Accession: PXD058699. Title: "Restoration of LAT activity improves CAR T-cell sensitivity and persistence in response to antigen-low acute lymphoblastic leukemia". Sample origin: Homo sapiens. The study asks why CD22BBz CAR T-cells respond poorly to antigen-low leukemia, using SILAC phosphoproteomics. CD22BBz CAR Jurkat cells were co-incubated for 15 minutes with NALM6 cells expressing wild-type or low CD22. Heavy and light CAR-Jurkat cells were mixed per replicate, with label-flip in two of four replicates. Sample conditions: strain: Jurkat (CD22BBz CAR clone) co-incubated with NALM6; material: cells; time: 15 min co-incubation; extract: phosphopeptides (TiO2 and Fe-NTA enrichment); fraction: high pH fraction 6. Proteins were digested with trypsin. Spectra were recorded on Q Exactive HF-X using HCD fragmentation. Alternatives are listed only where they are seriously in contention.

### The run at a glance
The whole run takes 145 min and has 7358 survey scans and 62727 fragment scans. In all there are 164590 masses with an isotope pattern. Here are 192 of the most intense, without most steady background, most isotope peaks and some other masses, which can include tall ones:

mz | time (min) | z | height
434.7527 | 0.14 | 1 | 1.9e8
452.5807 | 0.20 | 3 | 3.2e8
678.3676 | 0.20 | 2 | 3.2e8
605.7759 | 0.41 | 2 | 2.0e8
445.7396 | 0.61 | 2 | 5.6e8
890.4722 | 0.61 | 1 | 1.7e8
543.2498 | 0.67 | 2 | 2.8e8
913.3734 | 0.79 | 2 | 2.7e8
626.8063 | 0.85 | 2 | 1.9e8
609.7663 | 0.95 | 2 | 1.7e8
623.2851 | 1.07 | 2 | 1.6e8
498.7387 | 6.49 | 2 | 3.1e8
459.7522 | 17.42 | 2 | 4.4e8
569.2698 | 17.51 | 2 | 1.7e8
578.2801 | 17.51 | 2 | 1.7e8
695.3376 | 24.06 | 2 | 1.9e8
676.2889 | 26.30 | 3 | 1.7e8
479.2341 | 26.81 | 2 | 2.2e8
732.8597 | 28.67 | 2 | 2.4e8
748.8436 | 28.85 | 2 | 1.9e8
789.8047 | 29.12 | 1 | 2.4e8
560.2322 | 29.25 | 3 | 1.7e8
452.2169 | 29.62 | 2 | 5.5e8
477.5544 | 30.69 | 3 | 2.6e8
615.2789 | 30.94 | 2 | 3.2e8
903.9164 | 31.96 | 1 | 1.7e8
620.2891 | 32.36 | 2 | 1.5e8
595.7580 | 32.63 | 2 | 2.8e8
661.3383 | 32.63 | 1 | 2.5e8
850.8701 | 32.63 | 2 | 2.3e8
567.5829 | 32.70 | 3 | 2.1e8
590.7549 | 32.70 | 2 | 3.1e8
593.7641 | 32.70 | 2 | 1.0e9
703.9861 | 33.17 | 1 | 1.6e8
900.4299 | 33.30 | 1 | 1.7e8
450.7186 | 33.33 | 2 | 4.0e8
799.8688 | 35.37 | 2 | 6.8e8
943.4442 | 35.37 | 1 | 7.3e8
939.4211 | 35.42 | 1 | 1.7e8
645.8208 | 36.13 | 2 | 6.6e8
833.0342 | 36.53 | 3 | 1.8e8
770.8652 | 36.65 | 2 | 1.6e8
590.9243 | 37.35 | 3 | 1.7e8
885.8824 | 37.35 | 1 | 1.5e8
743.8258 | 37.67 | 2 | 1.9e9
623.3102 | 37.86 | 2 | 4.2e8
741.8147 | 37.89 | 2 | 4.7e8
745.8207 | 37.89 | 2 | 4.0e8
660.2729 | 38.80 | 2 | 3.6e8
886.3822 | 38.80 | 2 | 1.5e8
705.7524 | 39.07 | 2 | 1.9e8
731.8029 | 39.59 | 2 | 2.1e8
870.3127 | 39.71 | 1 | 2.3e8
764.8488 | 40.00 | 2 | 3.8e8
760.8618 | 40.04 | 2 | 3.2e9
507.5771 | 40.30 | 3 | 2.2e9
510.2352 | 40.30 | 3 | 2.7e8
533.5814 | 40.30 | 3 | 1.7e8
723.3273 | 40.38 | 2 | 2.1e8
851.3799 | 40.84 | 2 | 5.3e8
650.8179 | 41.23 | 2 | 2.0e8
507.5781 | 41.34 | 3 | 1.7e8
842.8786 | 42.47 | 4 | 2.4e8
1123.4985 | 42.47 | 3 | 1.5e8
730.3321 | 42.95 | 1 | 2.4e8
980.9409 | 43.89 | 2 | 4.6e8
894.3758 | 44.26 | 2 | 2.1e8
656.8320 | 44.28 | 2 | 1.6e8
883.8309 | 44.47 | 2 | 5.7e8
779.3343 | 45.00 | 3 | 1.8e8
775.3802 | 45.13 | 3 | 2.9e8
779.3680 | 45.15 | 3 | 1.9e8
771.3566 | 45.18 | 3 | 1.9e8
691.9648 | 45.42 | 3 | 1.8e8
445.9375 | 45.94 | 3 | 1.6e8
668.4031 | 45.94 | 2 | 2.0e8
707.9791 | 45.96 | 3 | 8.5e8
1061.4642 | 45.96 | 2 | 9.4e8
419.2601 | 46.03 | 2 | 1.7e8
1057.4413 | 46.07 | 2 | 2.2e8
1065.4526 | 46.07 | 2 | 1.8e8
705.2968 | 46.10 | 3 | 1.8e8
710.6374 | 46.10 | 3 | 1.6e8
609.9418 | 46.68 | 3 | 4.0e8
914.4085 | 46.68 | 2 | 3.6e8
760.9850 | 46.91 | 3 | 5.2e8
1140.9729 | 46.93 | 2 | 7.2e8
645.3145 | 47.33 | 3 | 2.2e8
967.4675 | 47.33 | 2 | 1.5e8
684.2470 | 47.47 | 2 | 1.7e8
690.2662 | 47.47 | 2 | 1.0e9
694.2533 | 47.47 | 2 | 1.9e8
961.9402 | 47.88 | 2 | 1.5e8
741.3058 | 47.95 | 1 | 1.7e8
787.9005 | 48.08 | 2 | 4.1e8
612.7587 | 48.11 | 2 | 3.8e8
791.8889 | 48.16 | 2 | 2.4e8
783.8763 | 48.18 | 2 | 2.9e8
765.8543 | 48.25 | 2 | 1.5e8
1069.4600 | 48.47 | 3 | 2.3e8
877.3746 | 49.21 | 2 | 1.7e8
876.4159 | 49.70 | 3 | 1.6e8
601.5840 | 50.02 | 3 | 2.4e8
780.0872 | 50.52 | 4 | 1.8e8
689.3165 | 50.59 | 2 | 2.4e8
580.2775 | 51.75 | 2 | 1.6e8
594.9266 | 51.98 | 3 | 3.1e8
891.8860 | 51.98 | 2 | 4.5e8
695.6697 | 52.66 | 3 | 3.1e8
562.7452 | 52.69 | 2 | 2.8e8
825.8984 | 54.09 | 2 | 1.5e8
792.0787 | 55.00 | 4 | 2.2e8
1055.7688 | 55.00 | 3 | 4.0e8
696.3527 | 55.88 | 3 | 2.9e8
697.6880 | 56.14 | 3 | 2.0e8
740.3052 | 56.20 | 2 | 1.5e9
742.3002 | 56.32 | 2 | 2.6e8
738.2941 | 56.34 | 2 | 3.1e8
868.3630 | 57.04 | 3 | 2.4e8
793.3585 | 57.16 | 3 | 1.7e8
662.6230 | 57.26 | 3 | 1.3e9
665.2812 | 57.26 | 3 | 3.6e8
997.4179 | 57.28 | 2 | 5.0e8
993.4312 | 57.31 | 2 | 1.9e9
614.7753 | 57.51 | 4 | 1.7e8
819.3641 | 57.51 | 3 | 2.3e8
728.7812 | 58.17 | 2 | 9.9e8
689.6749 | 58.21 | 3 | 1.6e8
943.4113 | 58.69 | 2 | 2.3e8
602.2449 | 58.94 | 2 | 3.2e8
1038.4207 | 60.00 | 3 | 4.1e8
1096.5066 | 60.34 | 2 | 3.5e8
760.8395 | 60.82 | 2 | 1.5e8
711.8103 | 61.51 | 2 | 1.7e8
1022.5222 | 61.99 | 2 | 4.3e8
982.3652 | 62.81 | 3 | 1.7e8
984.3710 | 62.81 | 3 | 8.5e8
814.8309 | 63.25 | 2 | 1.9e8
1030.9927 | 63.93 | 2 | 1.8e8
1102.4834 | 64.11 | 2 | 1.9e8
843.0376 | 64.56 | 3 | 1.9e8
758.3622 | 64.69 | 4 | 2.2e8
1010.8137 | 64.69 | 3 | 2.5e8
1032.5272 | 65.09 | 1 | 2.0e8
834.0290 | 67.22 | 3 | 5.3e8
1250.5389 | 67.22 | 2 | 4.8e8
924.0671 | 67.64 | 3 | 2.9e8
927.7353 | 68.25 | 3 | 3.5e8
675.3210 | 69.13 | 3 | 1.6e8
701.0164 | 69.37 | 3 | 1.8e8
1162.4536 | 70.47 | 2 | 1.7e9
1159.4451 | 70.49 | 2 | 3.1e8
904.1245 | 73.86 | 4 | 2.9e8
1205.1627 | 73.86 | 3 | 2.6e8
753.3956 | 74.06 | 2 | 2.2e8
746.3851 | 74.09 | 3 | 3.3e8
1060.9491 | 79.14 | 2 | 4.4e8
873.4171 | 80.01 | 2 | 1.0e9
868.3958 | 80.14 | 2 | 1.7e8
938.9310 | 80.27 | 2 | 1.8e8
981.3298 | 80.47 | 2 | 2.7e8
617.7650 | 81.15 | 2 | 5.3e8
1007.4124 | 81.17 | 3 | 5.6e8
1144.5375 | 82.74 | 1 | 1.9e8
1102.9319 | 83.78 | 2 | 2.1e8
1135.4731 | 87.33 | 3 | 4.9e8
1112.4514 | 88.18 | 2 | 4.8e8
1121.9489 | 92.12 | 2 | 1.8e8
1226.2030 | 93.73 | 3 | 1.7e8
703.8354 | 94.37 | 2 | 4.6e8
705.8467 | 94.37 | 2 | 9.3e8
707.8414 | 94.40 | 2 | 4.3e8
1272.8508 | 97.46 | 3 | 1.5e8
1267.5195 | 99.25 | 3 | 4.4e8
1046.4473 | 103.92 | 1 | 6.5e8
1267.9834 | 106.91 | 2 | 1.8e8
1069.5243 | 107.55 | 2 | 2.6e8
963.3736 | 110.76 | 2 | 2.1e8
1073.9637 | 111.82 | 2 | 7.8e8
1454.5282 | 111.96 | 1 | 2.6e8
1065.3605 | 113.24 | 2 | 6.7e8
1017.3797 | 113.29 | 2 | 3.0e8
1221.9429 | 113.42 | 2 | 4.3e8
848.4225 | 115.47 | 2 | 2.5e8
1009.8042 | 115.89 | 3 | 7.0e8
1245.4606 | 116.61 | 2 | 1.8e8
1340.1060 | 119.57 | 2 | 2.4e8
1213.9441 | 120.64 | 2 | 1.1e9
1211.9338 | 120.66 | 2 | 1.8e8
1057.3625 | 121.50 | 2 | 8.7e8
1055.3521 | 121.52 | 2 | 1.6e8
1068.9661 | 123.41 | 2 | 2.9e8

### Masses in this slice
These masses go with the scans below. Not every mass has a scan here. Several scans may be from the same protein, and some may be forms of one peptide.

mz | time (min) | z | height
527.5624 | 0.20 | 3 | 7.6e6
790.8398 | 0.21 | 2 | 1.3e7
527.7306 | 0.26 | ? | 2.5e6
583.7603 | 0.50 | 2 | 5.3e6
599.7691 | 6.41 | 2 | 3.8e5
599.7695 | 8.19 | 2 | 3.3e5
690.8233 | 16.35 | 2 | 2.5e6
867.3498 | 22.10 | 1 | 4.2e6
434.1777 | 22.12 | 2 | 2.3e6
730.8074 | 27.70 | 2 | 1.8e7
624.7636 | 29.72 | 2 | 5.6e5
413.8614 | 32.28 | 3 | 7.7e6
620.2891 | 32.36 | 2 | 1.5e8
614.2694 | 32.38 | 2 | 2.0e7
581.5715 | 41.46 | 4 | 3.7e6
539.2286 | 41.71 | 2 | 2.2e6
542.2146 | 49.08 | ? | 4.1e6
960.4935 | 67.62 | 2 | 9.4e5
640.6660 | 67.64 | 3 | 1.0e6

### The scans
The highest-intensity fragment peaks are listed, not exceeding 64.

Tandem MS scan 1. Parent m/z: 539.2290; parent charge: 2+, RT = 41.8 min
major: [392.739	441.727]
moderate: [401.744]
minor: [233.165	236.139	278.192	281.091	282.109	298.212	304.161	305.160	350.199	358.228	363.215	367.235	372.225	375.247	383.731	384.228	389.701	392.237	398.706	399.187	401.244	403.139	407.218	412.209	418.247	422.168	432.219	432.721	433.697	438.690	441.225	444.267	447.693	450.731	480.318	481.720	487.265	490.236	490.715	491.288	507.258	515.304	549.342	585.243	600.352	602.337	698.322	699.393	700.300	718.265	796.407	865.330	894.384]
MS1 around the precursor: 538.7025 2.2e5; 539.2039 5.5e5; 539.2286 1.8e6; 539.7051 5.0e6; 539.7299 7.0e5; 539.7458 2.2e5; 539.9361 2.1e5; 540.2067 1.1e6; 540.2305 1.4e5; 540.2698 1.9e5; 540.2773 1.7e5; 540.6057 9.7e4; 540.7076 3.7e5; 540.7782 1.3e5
Candidate peptides:
1. LS[Phospho]PSAS[Phospho]PPR[Label:13C(6)], probability 85%
2. other, probability 15%
Labelled peaks: y2 = 278.192, b2 = 281.091, y7-H3PO4++ = 350.199, y3 = 375.247, y7++ = 399.187, y8-H3PO4++ = 433.697, y4-H3PO4 = 444.267, precursor-H3PO4++ = 490.236, y5-H3PO4 = 515.304, y6-H3PO4 = 602.337, y7-H3PO4 = 699.393, y6 = 700.300

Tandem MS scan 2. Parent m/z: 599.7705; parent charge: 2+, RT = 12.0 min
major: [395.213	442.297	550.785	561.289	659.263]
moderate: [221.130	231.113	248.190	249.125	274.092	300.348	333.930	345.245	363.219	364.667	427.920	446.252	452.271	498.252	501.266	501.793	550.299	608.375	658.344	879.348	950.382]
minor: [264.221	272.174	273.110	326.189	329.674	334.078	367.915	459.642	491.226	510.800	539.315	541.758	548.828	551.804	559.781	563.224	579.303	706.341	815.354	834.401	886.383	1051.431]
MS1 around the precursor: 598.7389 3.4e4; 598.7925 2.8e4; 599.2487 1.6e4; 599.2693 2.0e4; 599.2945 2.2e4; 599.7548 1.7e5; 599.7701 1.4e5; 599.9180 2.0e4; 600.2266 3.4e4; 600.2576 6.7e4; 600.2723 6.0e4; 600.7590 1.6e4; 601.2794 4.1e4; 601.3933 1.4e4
Candidate peptides:
1. R[Label:13C(6)]YS[Phospho]PS[Phospho]PPPK[Label:2H(4)], probability 99%
Labelled peaks: y2 = 248.190, b2 = 326.189, y3 = 345.245, b3-H3PO4 = 395.213, y4 = 442.297, precursor-H3PO4++ = 550.785, y6-H3PO4 = 608.375, b5-H3PO4 = 659.263, y6 = 706.341

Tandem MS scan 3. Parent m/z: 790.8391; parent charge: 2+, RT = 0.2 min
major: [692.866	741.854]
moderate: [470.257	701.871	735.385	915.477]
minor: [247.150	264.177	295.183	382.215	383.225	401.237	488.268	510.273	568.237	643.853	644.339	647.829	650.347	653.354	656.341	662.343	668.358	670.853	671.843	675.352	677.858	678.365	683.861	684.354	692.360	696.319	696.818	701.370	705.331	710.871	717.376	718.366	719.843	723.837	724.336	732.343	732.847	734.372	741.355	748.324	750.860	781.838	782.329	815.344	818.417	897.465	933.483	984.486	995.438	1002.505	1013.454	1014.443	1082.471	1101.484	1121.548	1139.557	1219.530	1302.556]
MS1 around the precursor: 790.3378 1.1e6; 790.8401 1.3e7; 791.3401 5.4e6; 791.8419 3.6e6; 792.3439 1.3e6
Candidate peptides:
1. TR[Label:13C(6)]HS[Phospho]PT[Phospho]PQQSNR[Label:13C(6)], probability 90%
Labelled peaks: b2-NH3 = 247.150, b2 = 264.177, y2 = 295.183, y3 = 382.215, b3-H2O = 383.225, b3 = 401.237, b4-H3PO4 = 470.257, y4 = 510.273, b4 = 568.237, y6-H2O = 717.376, y6-NH3 = 718.366, y6 = 735.385, precursor-H3PO4++ = 741.854, b6-H3PO4 = 748.324, precursor-H2O++ = 781.838, precursor-NH3++ = 782.329, y7-H3PO4 = 818.417, y8-H3PO4 = 915.477, y8-H2O = 995.438, y8 = 1013.454, y9-H3PO4 = 1082.471, y10-H3PO4 = 1219.530

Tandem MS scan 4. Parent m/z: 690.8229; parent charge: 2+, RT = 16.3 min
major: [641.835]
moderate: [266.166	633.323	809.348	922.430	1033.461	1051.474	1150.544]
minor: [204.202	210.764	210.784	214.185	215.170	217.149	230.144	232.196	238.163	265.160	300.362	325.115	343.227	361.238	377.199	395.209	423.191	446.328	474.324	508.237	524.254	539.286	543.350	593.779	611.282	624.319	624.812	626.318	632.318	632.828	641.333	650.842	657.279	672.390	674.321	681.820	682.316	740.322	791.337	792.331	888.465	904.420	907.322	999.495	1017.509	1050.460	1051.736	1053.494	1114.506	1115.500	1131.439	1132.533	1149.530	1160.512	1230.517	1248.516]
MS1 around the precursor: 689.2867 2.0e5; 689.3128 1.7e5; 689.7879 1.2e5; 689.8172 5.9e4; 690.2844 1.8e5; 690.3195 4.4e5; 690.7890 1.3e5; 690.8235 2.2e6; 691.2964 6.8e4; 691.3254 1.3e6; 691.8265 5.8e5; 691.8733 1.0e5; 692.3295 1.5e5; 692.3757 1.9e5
Candidate peptides:
1. K[Label:2H(4)]VELS[Phospho]ESEEDK[Label:2H(4)], probability 99%
Labelled peaks: a2 = 204.202, b2-H2O = 214.185, b2-NH3 = 215.170, b2 = 232.196, y2 = 266.166, b3-H2O = 343.227, b3 = 361.238, y3-H2O = 377.199, y3 = 395.209, a4 = 446.328, b4 = 474.324, y4 = 524.254, b5-H3PO4 = 543.350, y5 = 611.282, b5 = 641.333, precursor-H3PO4++ = 641.835, b6-H3PO4 = 672.390, precursor-H2O++ = 681.820, precursor-NH3++ = 682.316, y6 = 740.322, y7-H3PO4 = 809.348, b8-H3PO4 = 888.465, y7 = 907.322, y8-H3PO4 = 922.430, b9-H3PO4 = 1017.509, y9-H3PO4 = 1051.474, b9 = 1115.500, y9-H2O = 1131.439, b10-H3PO4 = 1132.533, y10-H3PO4 = 1150.544, b10 = 1230.517, y10 = 1248.516

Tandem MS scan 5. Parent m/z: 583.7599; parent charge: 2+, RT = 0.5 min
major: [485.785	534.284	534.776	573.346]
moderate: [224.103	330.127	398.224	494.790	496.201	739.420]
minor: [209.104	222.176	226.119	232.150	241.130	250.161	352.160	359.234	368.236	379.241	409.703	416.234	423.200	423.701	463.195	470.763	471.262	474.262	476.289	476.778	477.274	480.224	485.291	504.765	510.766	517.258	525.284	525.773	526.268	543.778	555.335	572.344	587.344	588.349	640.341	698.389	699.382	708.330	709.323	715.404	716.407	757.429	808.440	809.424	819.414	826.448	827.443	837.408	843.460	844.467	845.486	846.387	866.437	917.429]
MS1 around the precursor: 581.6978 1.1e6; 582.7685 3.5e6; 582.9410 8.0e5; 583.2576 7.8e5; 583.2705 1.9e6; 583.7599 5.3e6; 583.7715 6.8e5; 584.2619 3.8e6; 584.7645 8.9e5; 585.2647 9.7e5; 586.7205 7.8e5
Candidate peptides:
1. R[Label:13C(6)]S[Phospho]PS[Phospho]PPPTR[Label:13C(6)], probability 98%
Labelled peaks: b2-H3PO4 = 232.150, b2 = 330.127, y3 = 379.241, y4 = 476.289, b4-H3PO4 = 496.201, precursor-H3PO4++ = 534.776, y5-H2O = 555.335, y5 = 573.346, y7-H3PO4 = 739.420

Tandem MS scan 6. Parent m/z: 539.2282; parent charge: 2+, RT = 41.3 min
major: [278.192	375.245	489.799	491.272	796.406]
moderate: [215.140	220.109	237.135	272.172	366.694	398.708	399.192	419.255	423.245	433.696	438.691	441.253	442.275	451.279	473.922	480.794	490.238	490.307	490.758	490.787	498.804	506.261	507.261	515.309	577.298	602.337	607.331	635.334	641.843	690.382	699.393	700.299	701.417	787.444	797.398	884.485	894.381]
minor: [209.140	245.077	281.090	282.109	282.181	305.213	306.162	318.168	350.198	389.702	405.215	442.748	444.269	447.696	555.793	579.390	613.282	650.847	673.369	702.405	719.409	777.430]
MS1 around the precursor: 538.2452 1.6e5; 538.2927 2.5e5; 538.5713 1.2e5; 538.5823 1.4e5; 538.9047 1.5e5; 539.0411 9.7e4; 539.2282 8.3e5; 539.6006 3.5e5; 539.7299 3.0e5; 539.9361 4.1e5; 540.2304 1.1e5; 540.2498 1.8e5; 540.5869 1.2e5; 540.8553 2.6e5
Same precursor as scan 1 and at about the same time. Recurring here: scan 1's b2, y2 and y3.
Candidate peptides:
1. LS[Phospho]PSAS[Phospho]PPR[Label:13C(6)], probability 99%
Labelled peaks: y2 = 278.192, b2 = 281.090, y7-H3PO4++ = 350.198, y3 = 375.245, y8-H3PO4++ = 433.696, y4-H3PO4 = 444.269, precursor-H3PO4++ = 490.238, y5-H3PO4 = 515.309, y6-H3PO4 = 602.337, y5 = 613.282, y7-H3PO4 = 699.393

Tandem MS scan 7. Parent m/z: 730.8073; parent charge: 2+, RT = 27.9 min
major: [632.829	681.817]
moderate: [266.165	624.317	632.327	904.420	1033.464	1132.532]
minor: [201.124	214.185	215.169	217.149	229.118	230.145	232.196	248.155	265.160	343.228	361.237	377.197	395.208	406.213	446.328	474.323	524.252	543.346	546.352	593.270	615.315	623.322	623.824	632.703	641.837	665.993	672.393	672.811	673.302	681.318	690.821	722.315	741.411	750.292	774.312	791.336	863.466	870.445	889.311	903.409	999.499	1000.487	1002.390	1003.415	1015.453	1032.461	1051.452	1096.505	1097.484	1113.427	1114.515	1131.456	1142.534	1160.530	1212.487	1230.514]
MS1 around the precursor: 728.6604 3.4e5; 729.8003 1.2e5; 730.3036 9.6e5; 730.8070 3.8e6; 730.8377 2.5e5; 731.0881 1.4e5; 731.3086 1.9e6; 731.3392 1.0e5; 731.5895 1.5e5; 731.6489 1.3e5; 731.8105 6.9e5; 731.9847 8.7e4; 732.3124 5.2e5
Compared with scan 4, the neutral mass is about 79.97 Da heavier. Recurring here: that scan's b2, b3, b4, y2, y3 and y4.
Candidate peptides:
1. K[Label:2H(4)]VELS[Phospho]ES[Phospho]EEDK[Label:2H(4)], probability 99%
Labelled peaks: b2-H2O = 214.185, b2-NH3 = 215.169, b2 = 232.196, y2-H2O = 248.155, y2 = 266.165, b3-H2O = 343.228, b3 = 361.237, y3-H2O = 377.197, y3 = 395.208, a4 = 446.328, b4 = 474.323, y4 = 524.252, b5-H3PO4 = 543.346, y5-H3PO4 = 593.270, b6-H3PO4 = 672.393, precursor-H3PO4++ = 681.817, y6-H3PO4 = 722.315, y7-H3PO4 = 889.311, y8-H3PO4 = 1002.390, b10-H3PO4 = 1212.487, y10-H3PO4 = 1230.514

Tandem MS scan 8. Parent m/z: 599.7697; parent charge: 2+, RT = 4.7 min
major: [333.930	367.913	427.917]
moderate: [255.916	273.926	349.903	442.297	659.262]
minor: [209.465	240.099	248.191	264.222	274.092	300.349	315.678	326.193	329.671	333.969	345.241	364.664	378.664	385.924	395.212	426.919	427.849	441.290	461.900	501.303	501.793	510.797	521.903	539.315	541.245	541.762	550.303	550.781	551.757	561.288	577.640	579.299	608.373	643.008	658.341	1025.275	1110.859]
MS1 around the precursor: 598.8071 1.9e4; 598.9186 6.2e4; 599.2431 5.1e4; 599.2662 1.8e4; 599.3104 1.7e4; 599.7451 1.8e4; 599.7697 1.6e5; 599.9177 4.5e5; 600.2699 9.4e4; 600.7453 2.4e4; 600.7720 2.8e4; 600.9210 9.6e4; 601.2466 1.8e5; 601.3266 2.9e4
Same precursor as scan 2, but 7 min earlier. Shared peaks include scan 2's b2, y2, y3 and y4.
Candidate peptides:
1. R[Label:13C(6)]YS[Phospho]PS[Phospho]PPPK[Label:2H(4)], probability 99%
Labelled peaks: y2 = 248.191, b2 = 326.193, y3 = 345.241, b6-H3PO4++ = 378.664, b3-H3PO4 = 395.212, y4 = 442.297, precursor-H3PO4++ = 550.781, y6-H3PO4 = 608.373, b5-H3PO4 = 659.262

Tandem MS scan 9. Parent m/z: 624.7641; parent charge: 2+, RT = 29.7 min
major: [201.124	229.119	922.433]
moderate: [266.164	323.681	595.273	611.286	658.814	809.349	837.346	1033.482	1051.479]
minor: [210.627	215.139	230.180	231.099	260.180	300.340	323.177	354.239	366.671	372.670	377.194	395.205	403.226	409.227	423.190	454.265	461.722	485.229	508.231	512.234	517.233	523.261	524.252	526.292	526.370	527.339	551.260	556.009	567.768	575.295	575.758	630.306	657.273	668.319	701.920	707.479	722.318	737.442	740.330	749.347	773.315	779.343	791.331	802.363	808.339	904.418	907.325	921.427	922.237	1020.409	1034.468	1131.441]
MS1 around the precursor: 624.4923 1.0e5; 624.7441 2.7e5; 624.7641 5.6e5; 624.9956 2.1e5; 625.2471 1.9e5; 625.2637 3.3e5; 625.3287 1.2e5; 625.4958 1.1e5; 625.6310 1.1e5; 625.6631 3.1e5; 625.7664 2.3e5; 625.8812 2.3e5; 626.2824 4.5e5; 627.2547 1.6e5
Relative to scan 4, this peptide measures about 132.12 Da lighter. The peaks in common include scan 4's y2, y3, y4, y5, y6 and y7. Shifted by that mass: scan 4's b3 to 229.119 (b2 here).
Candidate peptides:
1. VELS[Phospho]ESEEDK[Label:2H(4)], probability 99%
Labelled peaks: a2 = 201.124, b2 = 229.119, y2 = 266.164, y3-H2O = 377.194, y3 = 395.205, y8-H3PO4++ = 461.722, y4 = 524.252, y5 = 611.286, y6-H2O = 722.318, y6 = 740.330, y7-H3PO4 = 809.349, y7 = 907.325, y8-H3PO4 = 922.433, y8 = 1020.409, y9-H3PO4 = 1051.479, y9-H2O = 1131.441

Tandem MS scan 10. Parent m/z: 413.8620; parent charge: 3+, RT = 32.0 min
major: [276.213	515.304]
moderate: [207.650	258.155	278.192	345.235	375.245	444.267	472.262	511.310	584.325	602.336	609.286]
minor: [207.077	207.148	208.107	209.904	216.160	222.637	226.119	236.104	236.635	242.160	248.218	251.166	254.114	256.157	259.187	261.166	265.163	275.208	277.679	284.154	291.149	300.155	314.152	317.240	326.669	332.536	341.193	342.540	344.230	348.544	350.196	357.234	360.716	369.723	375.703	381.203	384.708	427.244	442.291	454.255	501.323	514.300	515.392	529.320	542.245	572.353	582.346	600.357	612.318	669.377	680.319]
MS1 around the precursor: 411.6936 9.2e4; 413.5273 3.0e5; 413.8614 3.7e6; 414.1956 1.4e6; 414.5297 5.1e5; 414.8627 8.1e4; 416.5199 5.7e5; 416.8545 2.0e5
Candidate peptides:
1. R[Label:13C(6)]LS[Phospho]PSAS[Phospho]PPR[Label:13C(6)], probability 99%
Labelled peaks: y4-H3PO4++ = 222.637, a2 = 248.218, y5-H3PO4++ = 258.155, b2-NH3 = 259.187, y2-NH3 = 261.166, b5-H3PO4++ = 265.163, b2 = 276.213, y2 = 278.192, b5++ = 314.152, b3-H3PO4 = 345.235, y7-H3PO4++ = 350.196, y3-H2O = 357.234, y3 = 375.245, precursor-H3PO4+++ = 381.203, b4-H3PO4 = 442.291, y4-H3PO4 = 444.267, y5-H3PO4 = 515.304, b5-H3PO4 = 529.320, y4 = 542.245, b6-H3PO4 = 600.357, y6-H3PO4 = 602.336, b5-H2O = 609.286, b6-H2O = 680.319

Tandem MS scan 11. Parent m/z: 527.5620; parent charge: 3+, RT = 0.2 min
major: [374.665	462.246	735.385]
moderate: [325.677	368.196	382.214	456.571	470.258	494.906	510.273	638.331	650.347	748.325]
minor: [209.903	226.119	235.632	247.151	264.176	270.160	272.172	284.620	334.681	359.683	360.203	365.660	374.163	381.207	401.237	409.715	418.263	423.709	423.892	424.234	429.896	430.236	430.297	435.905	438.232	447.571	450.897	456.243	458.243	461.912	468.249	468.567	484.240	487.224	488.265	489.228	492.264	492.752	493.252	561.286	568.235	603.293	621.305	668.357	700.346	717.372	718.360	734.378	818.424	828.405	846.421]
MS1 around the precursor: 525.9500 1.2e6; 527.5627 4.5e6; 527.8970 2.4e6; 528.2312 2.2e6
Same neutral mass as scan 3, in a different charge state and at about the same time. Shared peaks include that scan's b2, b3, b4, y3, y4 and y6.
Candidate peptides:
1. TR[Label:13C(6)]HS[Phospho]PT[Phospho]PQQSNR[Label:13C(6)], probability 90%
Labelled peaks: int(PQ) = 226.119, b4-H3PO4++ = 235.632, b2-NH3 = 247.151, b2 = 264.176, b4++ = 284.620, y6-NH3++ = 359.683, y6++ = 368.196, b6-H3PO4++ = 374.665, y3 = 382.214, b3 = 401.237, y7-H3PO4++ = 409.715, y8-H3PO4++ = 458.243, b4-H3PO4 = 470.258, b8-H3PO4++ = 487.224, y4-H2O = 492.264, precursor-H3PO4+++ = 494.906, y4 = 510.273, b4 = 568.235, y5-NH3 = 621.305, y5 = 638.331, y6-H2O = 717.372, y6-NH3 = 718.360, y6 = 735.385, b6-H3PO4 = 748.325, y7-H3PO4 = 818.424

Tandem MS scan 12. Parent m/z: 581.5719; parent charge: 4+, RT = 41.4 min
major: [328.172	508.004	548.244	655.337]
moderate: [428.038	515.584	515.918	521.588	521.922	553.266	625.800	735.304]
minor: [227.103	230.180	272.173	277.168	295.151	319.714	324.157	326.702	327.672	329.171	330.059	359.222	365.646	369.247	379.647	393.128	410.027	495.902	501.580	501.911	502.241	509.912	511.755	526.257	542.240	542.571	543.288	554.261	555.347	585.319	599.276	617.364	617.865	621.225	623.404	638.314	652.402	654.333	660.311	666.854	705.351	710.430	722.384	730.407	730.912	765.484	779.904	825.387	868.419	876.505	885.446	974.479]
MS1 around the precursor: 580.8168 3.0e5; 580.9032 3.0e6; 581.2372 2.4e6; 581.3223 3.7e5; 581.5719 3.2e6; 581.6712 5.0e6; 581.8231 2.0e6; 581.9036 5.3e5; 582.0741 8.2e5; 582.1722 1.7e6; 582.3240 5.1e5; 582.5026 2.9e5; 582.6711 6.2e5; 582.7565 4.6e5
Candidate peptides:
1. VPK[Label:2H(4)]PEPIPEPK[Label:2H(4)]EPS[Phospho]PEK[Label:2H(4)]NSK[Label:2H(4)], probability 65%
2. VPK[Label:2H(4)]PEPIPEPK[Label:2H(4)]EPSPEK[Label:2H(4)]NS[Phospho]K[Label:2H(4)], probability 5%
3. other, probability 30%
Same sequence; the site is what is uncertain.
Labelled peaks, assuming the first: b6++ = 326.702, b5 = 555.347, y11-H3PO4++ = 617.865, b6 = 652.402, y11++ = 666.854, y6 = 710.430, y13-H3PO4++ = 730.912, b7 = 765.484, y13++ = 779.904, y8-H3PO4 = 876.505, y8 = 974.479

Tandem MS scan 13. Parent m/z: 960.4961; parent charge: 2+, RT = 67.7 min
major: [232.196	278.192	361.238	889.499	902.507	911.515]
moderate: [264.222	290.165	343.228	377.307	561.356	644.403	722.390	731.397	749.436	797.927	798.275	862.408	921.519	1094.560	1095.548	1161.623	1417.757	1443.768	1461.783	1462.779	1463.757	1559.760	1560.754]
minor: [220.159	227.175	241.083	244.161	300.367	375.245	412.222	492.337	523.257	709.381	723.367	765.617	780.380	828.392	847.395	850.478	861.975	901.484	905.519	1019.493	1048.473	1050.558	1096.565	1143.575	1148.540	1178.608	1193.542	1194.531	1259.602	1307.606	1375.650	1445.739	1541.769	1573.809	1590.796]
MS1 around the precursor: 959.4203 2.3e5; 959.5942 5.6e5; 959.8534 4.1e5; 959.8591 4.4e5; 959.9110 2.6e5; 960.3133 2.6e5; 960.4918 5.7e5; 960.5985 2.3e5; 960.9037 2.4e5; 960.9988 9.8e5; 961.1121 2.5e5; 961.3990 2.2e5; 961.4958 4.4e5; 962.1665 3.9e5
Candidate peptides:
1. VK[Label:2H(4)]EPSVQEATSTS[Phospho]DILK[Label:2H(4)], probability 85%
2. VK[Label:2H(4)]EPSVQEATS[Phospho]TSDILK[Label:2H(4)], probability 5%
3. VK[Label:2H(4)]EPSVQEATST[Phospho]SDILK[Label:2H(4)], probability 5%
Same sequence; the site is what is uncertain.
Labelled peaks, assuming the first: int(IL) = 227.175, b2 = 232.196, y2 = 264.222, b3-H2O = 343.228, b3 = 361.238, y3 = 377.307, int(PSVQ) = 412.222, y4 = 492.337, y5-H3PO4 = 561.356, b6 = 644.403, b14-H3PO4++ = 723.367, y14-H3PO4++ = 731.397, y7-H3PO4 = 749.436, y14++ = 780.380, y7 = 847.395, y8-H3PO4 = 850.478, y16-H3PO4++ = 861.975, b8 = 901.484, precursor-H3PO4++ = 911.515, y9-H3PO4 = 921.519, y9 = 1019.493, y10-H3PO4 = 1050.558, b11-NH3 = 1143.575, y10 = 1148.540, y11-H3PO4 = 1178.608, y12 = 1375.650, y14-H3PO4 = 1461.783, y14-H3PO4 13C = 1462.779, y14-H2O = 1541.769, y14 = 1559.760, y14 13C = 1560.754, y15-H3PO4 = 1590.796

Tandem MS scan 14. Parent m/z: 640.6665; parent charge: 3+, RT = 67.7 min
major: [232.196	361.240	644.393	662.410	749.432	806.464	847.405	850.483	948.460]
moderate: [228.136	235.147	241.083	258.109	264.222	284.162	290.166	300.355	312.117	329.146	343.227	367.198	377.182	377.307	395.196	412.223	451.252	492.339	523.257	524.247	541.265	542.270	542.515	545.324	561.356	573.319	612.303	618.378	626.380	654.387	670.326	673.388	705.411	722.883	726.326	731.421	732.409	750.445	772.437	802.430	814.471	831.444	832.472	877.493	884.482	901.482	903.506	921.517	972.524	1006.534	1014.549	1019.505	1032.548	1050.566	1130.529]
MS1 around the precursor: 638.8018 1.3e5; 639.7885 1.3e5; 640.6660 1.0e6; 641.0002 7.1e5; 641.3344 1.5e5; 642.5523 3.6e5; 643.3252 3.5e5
The same neutral mass as scan 13, in a different charge state and at about the same time. The peaks in common include scan 13's b3, b6, b8, y2, y3, y4, y7 and y9.
Candidate peptides:
1. VK[Label:2H(4)]EPSVQEATSTS[Phospho]DILK[Label:2H(4)], probability 90%
2. VK[Label:2H(4)]EPSVQEATST[Phospho]SDILK[Label:2H(4)], probability 5%
Same sequence; the site is what is uncertain.
Labelled peaks, assuming the first: int(VQ) = 228.136, b2 = 232.196, int(QE) = 258.109, y2 = 264.222, int(PSV) = 284.162, int(QEA) = 329.146, b3-H2O = 343.227, b3 = 361.240, y3 = 377.307, int(PSVQ) = 412.223, b8++ = 451.252, y4 = 492.339, int(PSVQE) = 541.265, b5 = 545.324, y5-H3PO4 = 561.356, int(PSVQEA) = 612.303, b6-H2O = 626.380, b6 = 644.393, y6-H3PO4 = 662.410, y7-H3PO4 = 749.432, b7 = 772.437, y7 = 847.405, y8-H3PO4 = 850.483, b8-NH3 = 884.482, b8 = 901.482, y9-H3PO4 = 921.517, y8 = 948.460, b9 = 972.524, y9 = 1019.505, y10-H3PO4 = 1050.566, y10-H2O = 1130.529

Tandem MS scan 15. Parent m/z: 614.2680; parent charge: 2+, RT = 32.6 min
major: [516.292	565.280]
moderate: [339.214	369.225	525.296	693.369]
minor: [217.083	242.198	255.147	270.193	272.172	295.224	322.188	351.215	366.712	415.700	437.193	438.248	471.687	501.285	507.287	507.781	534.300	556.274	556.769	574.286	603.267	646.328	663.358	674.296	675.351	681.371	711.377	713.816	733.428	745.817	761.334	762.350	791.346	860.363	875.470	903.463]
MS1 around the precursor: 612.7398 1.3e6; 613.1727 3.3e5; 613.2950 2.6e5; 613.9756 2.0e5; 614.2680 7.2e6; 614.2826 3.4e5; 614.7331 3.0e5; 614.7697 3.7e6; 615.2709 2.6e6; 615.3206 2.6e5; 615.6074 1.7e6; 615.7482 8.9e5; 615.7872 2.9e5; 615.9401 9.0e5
Candidate peptides:
1. RLS[Phospho]PSAS[Phospho]PPR, probability 60%
2. RLS[Phospho]PS[Phospho]ASPPR, probability 35%
Same sequence; the site is what is uncertain.
Labelled peaks, assuming the first: a2 = 242.198, y2-NH3 = 255.147, b2 = 270.193, y2 = 272.172, b3-H3PO4 = 339.214, y3-H2O = 351.215, y3 = 369.225, b3 = 437.193, y4-H3PO4 = 438.248, precursor-H3PO4++ = 565.280, b5-H2O = 603.267, b6-H2O = 674.296, y7-H3PO4 = 693.369, b7-H3PO4 = 761.334, y7 = 791.346, y8-H3PO4 = 860.363

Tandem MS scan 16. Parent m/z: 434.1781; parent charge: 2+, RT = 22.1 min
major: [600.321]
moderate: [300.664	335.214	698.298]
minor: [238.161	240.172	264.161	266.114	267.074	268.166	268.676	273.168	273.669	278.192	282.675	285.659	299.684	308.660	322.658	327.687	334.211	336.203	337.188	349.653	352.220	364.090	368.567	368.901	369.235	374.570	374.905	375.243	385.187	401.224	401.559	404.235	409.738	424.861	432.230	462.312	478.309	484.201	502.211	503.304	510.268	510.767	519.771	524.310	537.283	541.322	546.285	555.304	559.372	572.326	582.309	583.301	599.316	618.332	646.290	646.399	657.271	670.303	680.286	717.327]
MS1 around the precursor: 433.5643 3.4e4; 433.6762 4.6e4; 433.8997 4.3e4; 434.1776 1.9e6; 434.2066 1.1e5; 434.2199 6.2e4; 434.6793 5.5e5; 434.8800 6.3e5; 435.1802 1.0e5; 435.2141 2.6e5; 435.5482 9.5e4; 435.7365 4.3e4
Candidate peptides:
1. VS[Phospho]VS[Phospho]PGR[Label:13C(6)], probability 99%
Labelled peaks: y2 = 238.161, b2 = 267.074, b3-H3PO4 = 268.166, y3 = 335.214, precursor-H3PO4++ = 385.187, y4-H3PO4 = 404.235, y4-H2O = 484.201, y4 = 502.211, y5-H3PO4 = 503.304, y6-H3PO4 = 670.303

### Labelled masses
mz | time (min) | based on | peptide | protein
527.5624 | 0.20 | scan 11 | TR[Label:13C(6)]HS[Phospho]PT[Phospho]PQQSNR[Label:13C(6)] | SRRM1
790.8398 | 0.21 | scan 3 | TR[Label:13C(6)]HS[Phospho]PT[Phospho]PQQSNR[Label:13C(6)] | SRRM1
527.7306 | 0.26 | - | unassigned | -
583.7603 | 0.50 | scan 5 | R[Label:13C(6)]S[Phospho]PS[Phospho]PPPTR[Label:13C(6)] | SRRM1
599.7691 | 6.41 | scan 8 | R[Label:13C(6)]YS[Phospho]PS[Phospho]PPPK[Label:2H(4)] | SRRM1
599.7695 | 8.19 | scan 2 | R[Label:13C(6)]YS[Phospho]PS[Phospho]PPPK[Label:2H(4)] | SRRM1
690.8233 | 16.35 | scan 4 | K[Label:2H(4)]VELS[Phospho]ESEEDK[Label:2H(4)] | SRRM1
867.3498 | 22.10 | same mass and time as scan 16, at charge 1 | VS[Phospho]VS[Phospho]PGR[Label:13C(6)] | SRRM1
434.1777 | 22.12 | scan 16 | VS[Phospho]VS[Phospho]PGR[Label:13C(6)] | SRRM1
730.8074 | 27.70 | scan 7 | K[Label:2H(4)]VELS[Phospho]ES[Phospho]EEDK[Label:2H(4)] | SRRM1
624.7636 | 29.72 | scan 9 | VELS[Phospho]ESEEDK[Label:2H(4)] | SRRM1
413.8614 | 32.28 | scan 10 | R[Label:13C(6)]LS[Phospho]PSAS[Phospho]PPR[Label:13C(6)] | SRRM1
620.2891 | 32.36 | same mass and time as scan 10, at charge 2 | R[Label:13C(6)]LS[Phospho]PSAS[Phospho]PPR[Label:13C(6)] | SRRM1
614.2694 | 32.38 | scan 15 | RLS[Phospho]PSAS[Phospho]PPR (site uncertain) | SRRM1
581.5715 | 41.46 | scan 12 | VPK[Label:2H(4)]PEPIPEPK[Label:2H(4)]EPS[Phospho]PEK[Label:2H(4)]NSK[Label:2H(4)] (uncertain) | SRRM1, if the peptide is right
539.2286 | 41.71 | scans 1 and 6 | LS[Phospho]PSAS[Phospho]PPR[Label:13C(6)] | SRRM1
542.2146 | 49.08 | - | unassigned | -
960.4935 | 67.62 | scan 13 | VK[Label:2H(4)]EPSVQEATSTS[Phospho]DILK[Label:2H(4)] (site uncertain) | SRRM1
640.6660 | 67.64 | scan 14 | VK[Label:2H(4)]EPSVQEATSTS[Phospho]DILK[Label:2H(4)] (site uncertain) | SRRM1

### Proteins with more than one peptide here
- Scans 1, 2, 3, 4, 5, 6, 7, 8, 9, 10, 11, 13, 14, 15 and 16: 9 peptides of Serine/arginine repetitive matrix protein 1 (SRRM1, Q8IYB3). These scans cover residues 230-246, 387-396, 411-422, 428-434, 459-469, 548-556 and 603-611 of its 904 residues. Scan 12 may belong here too.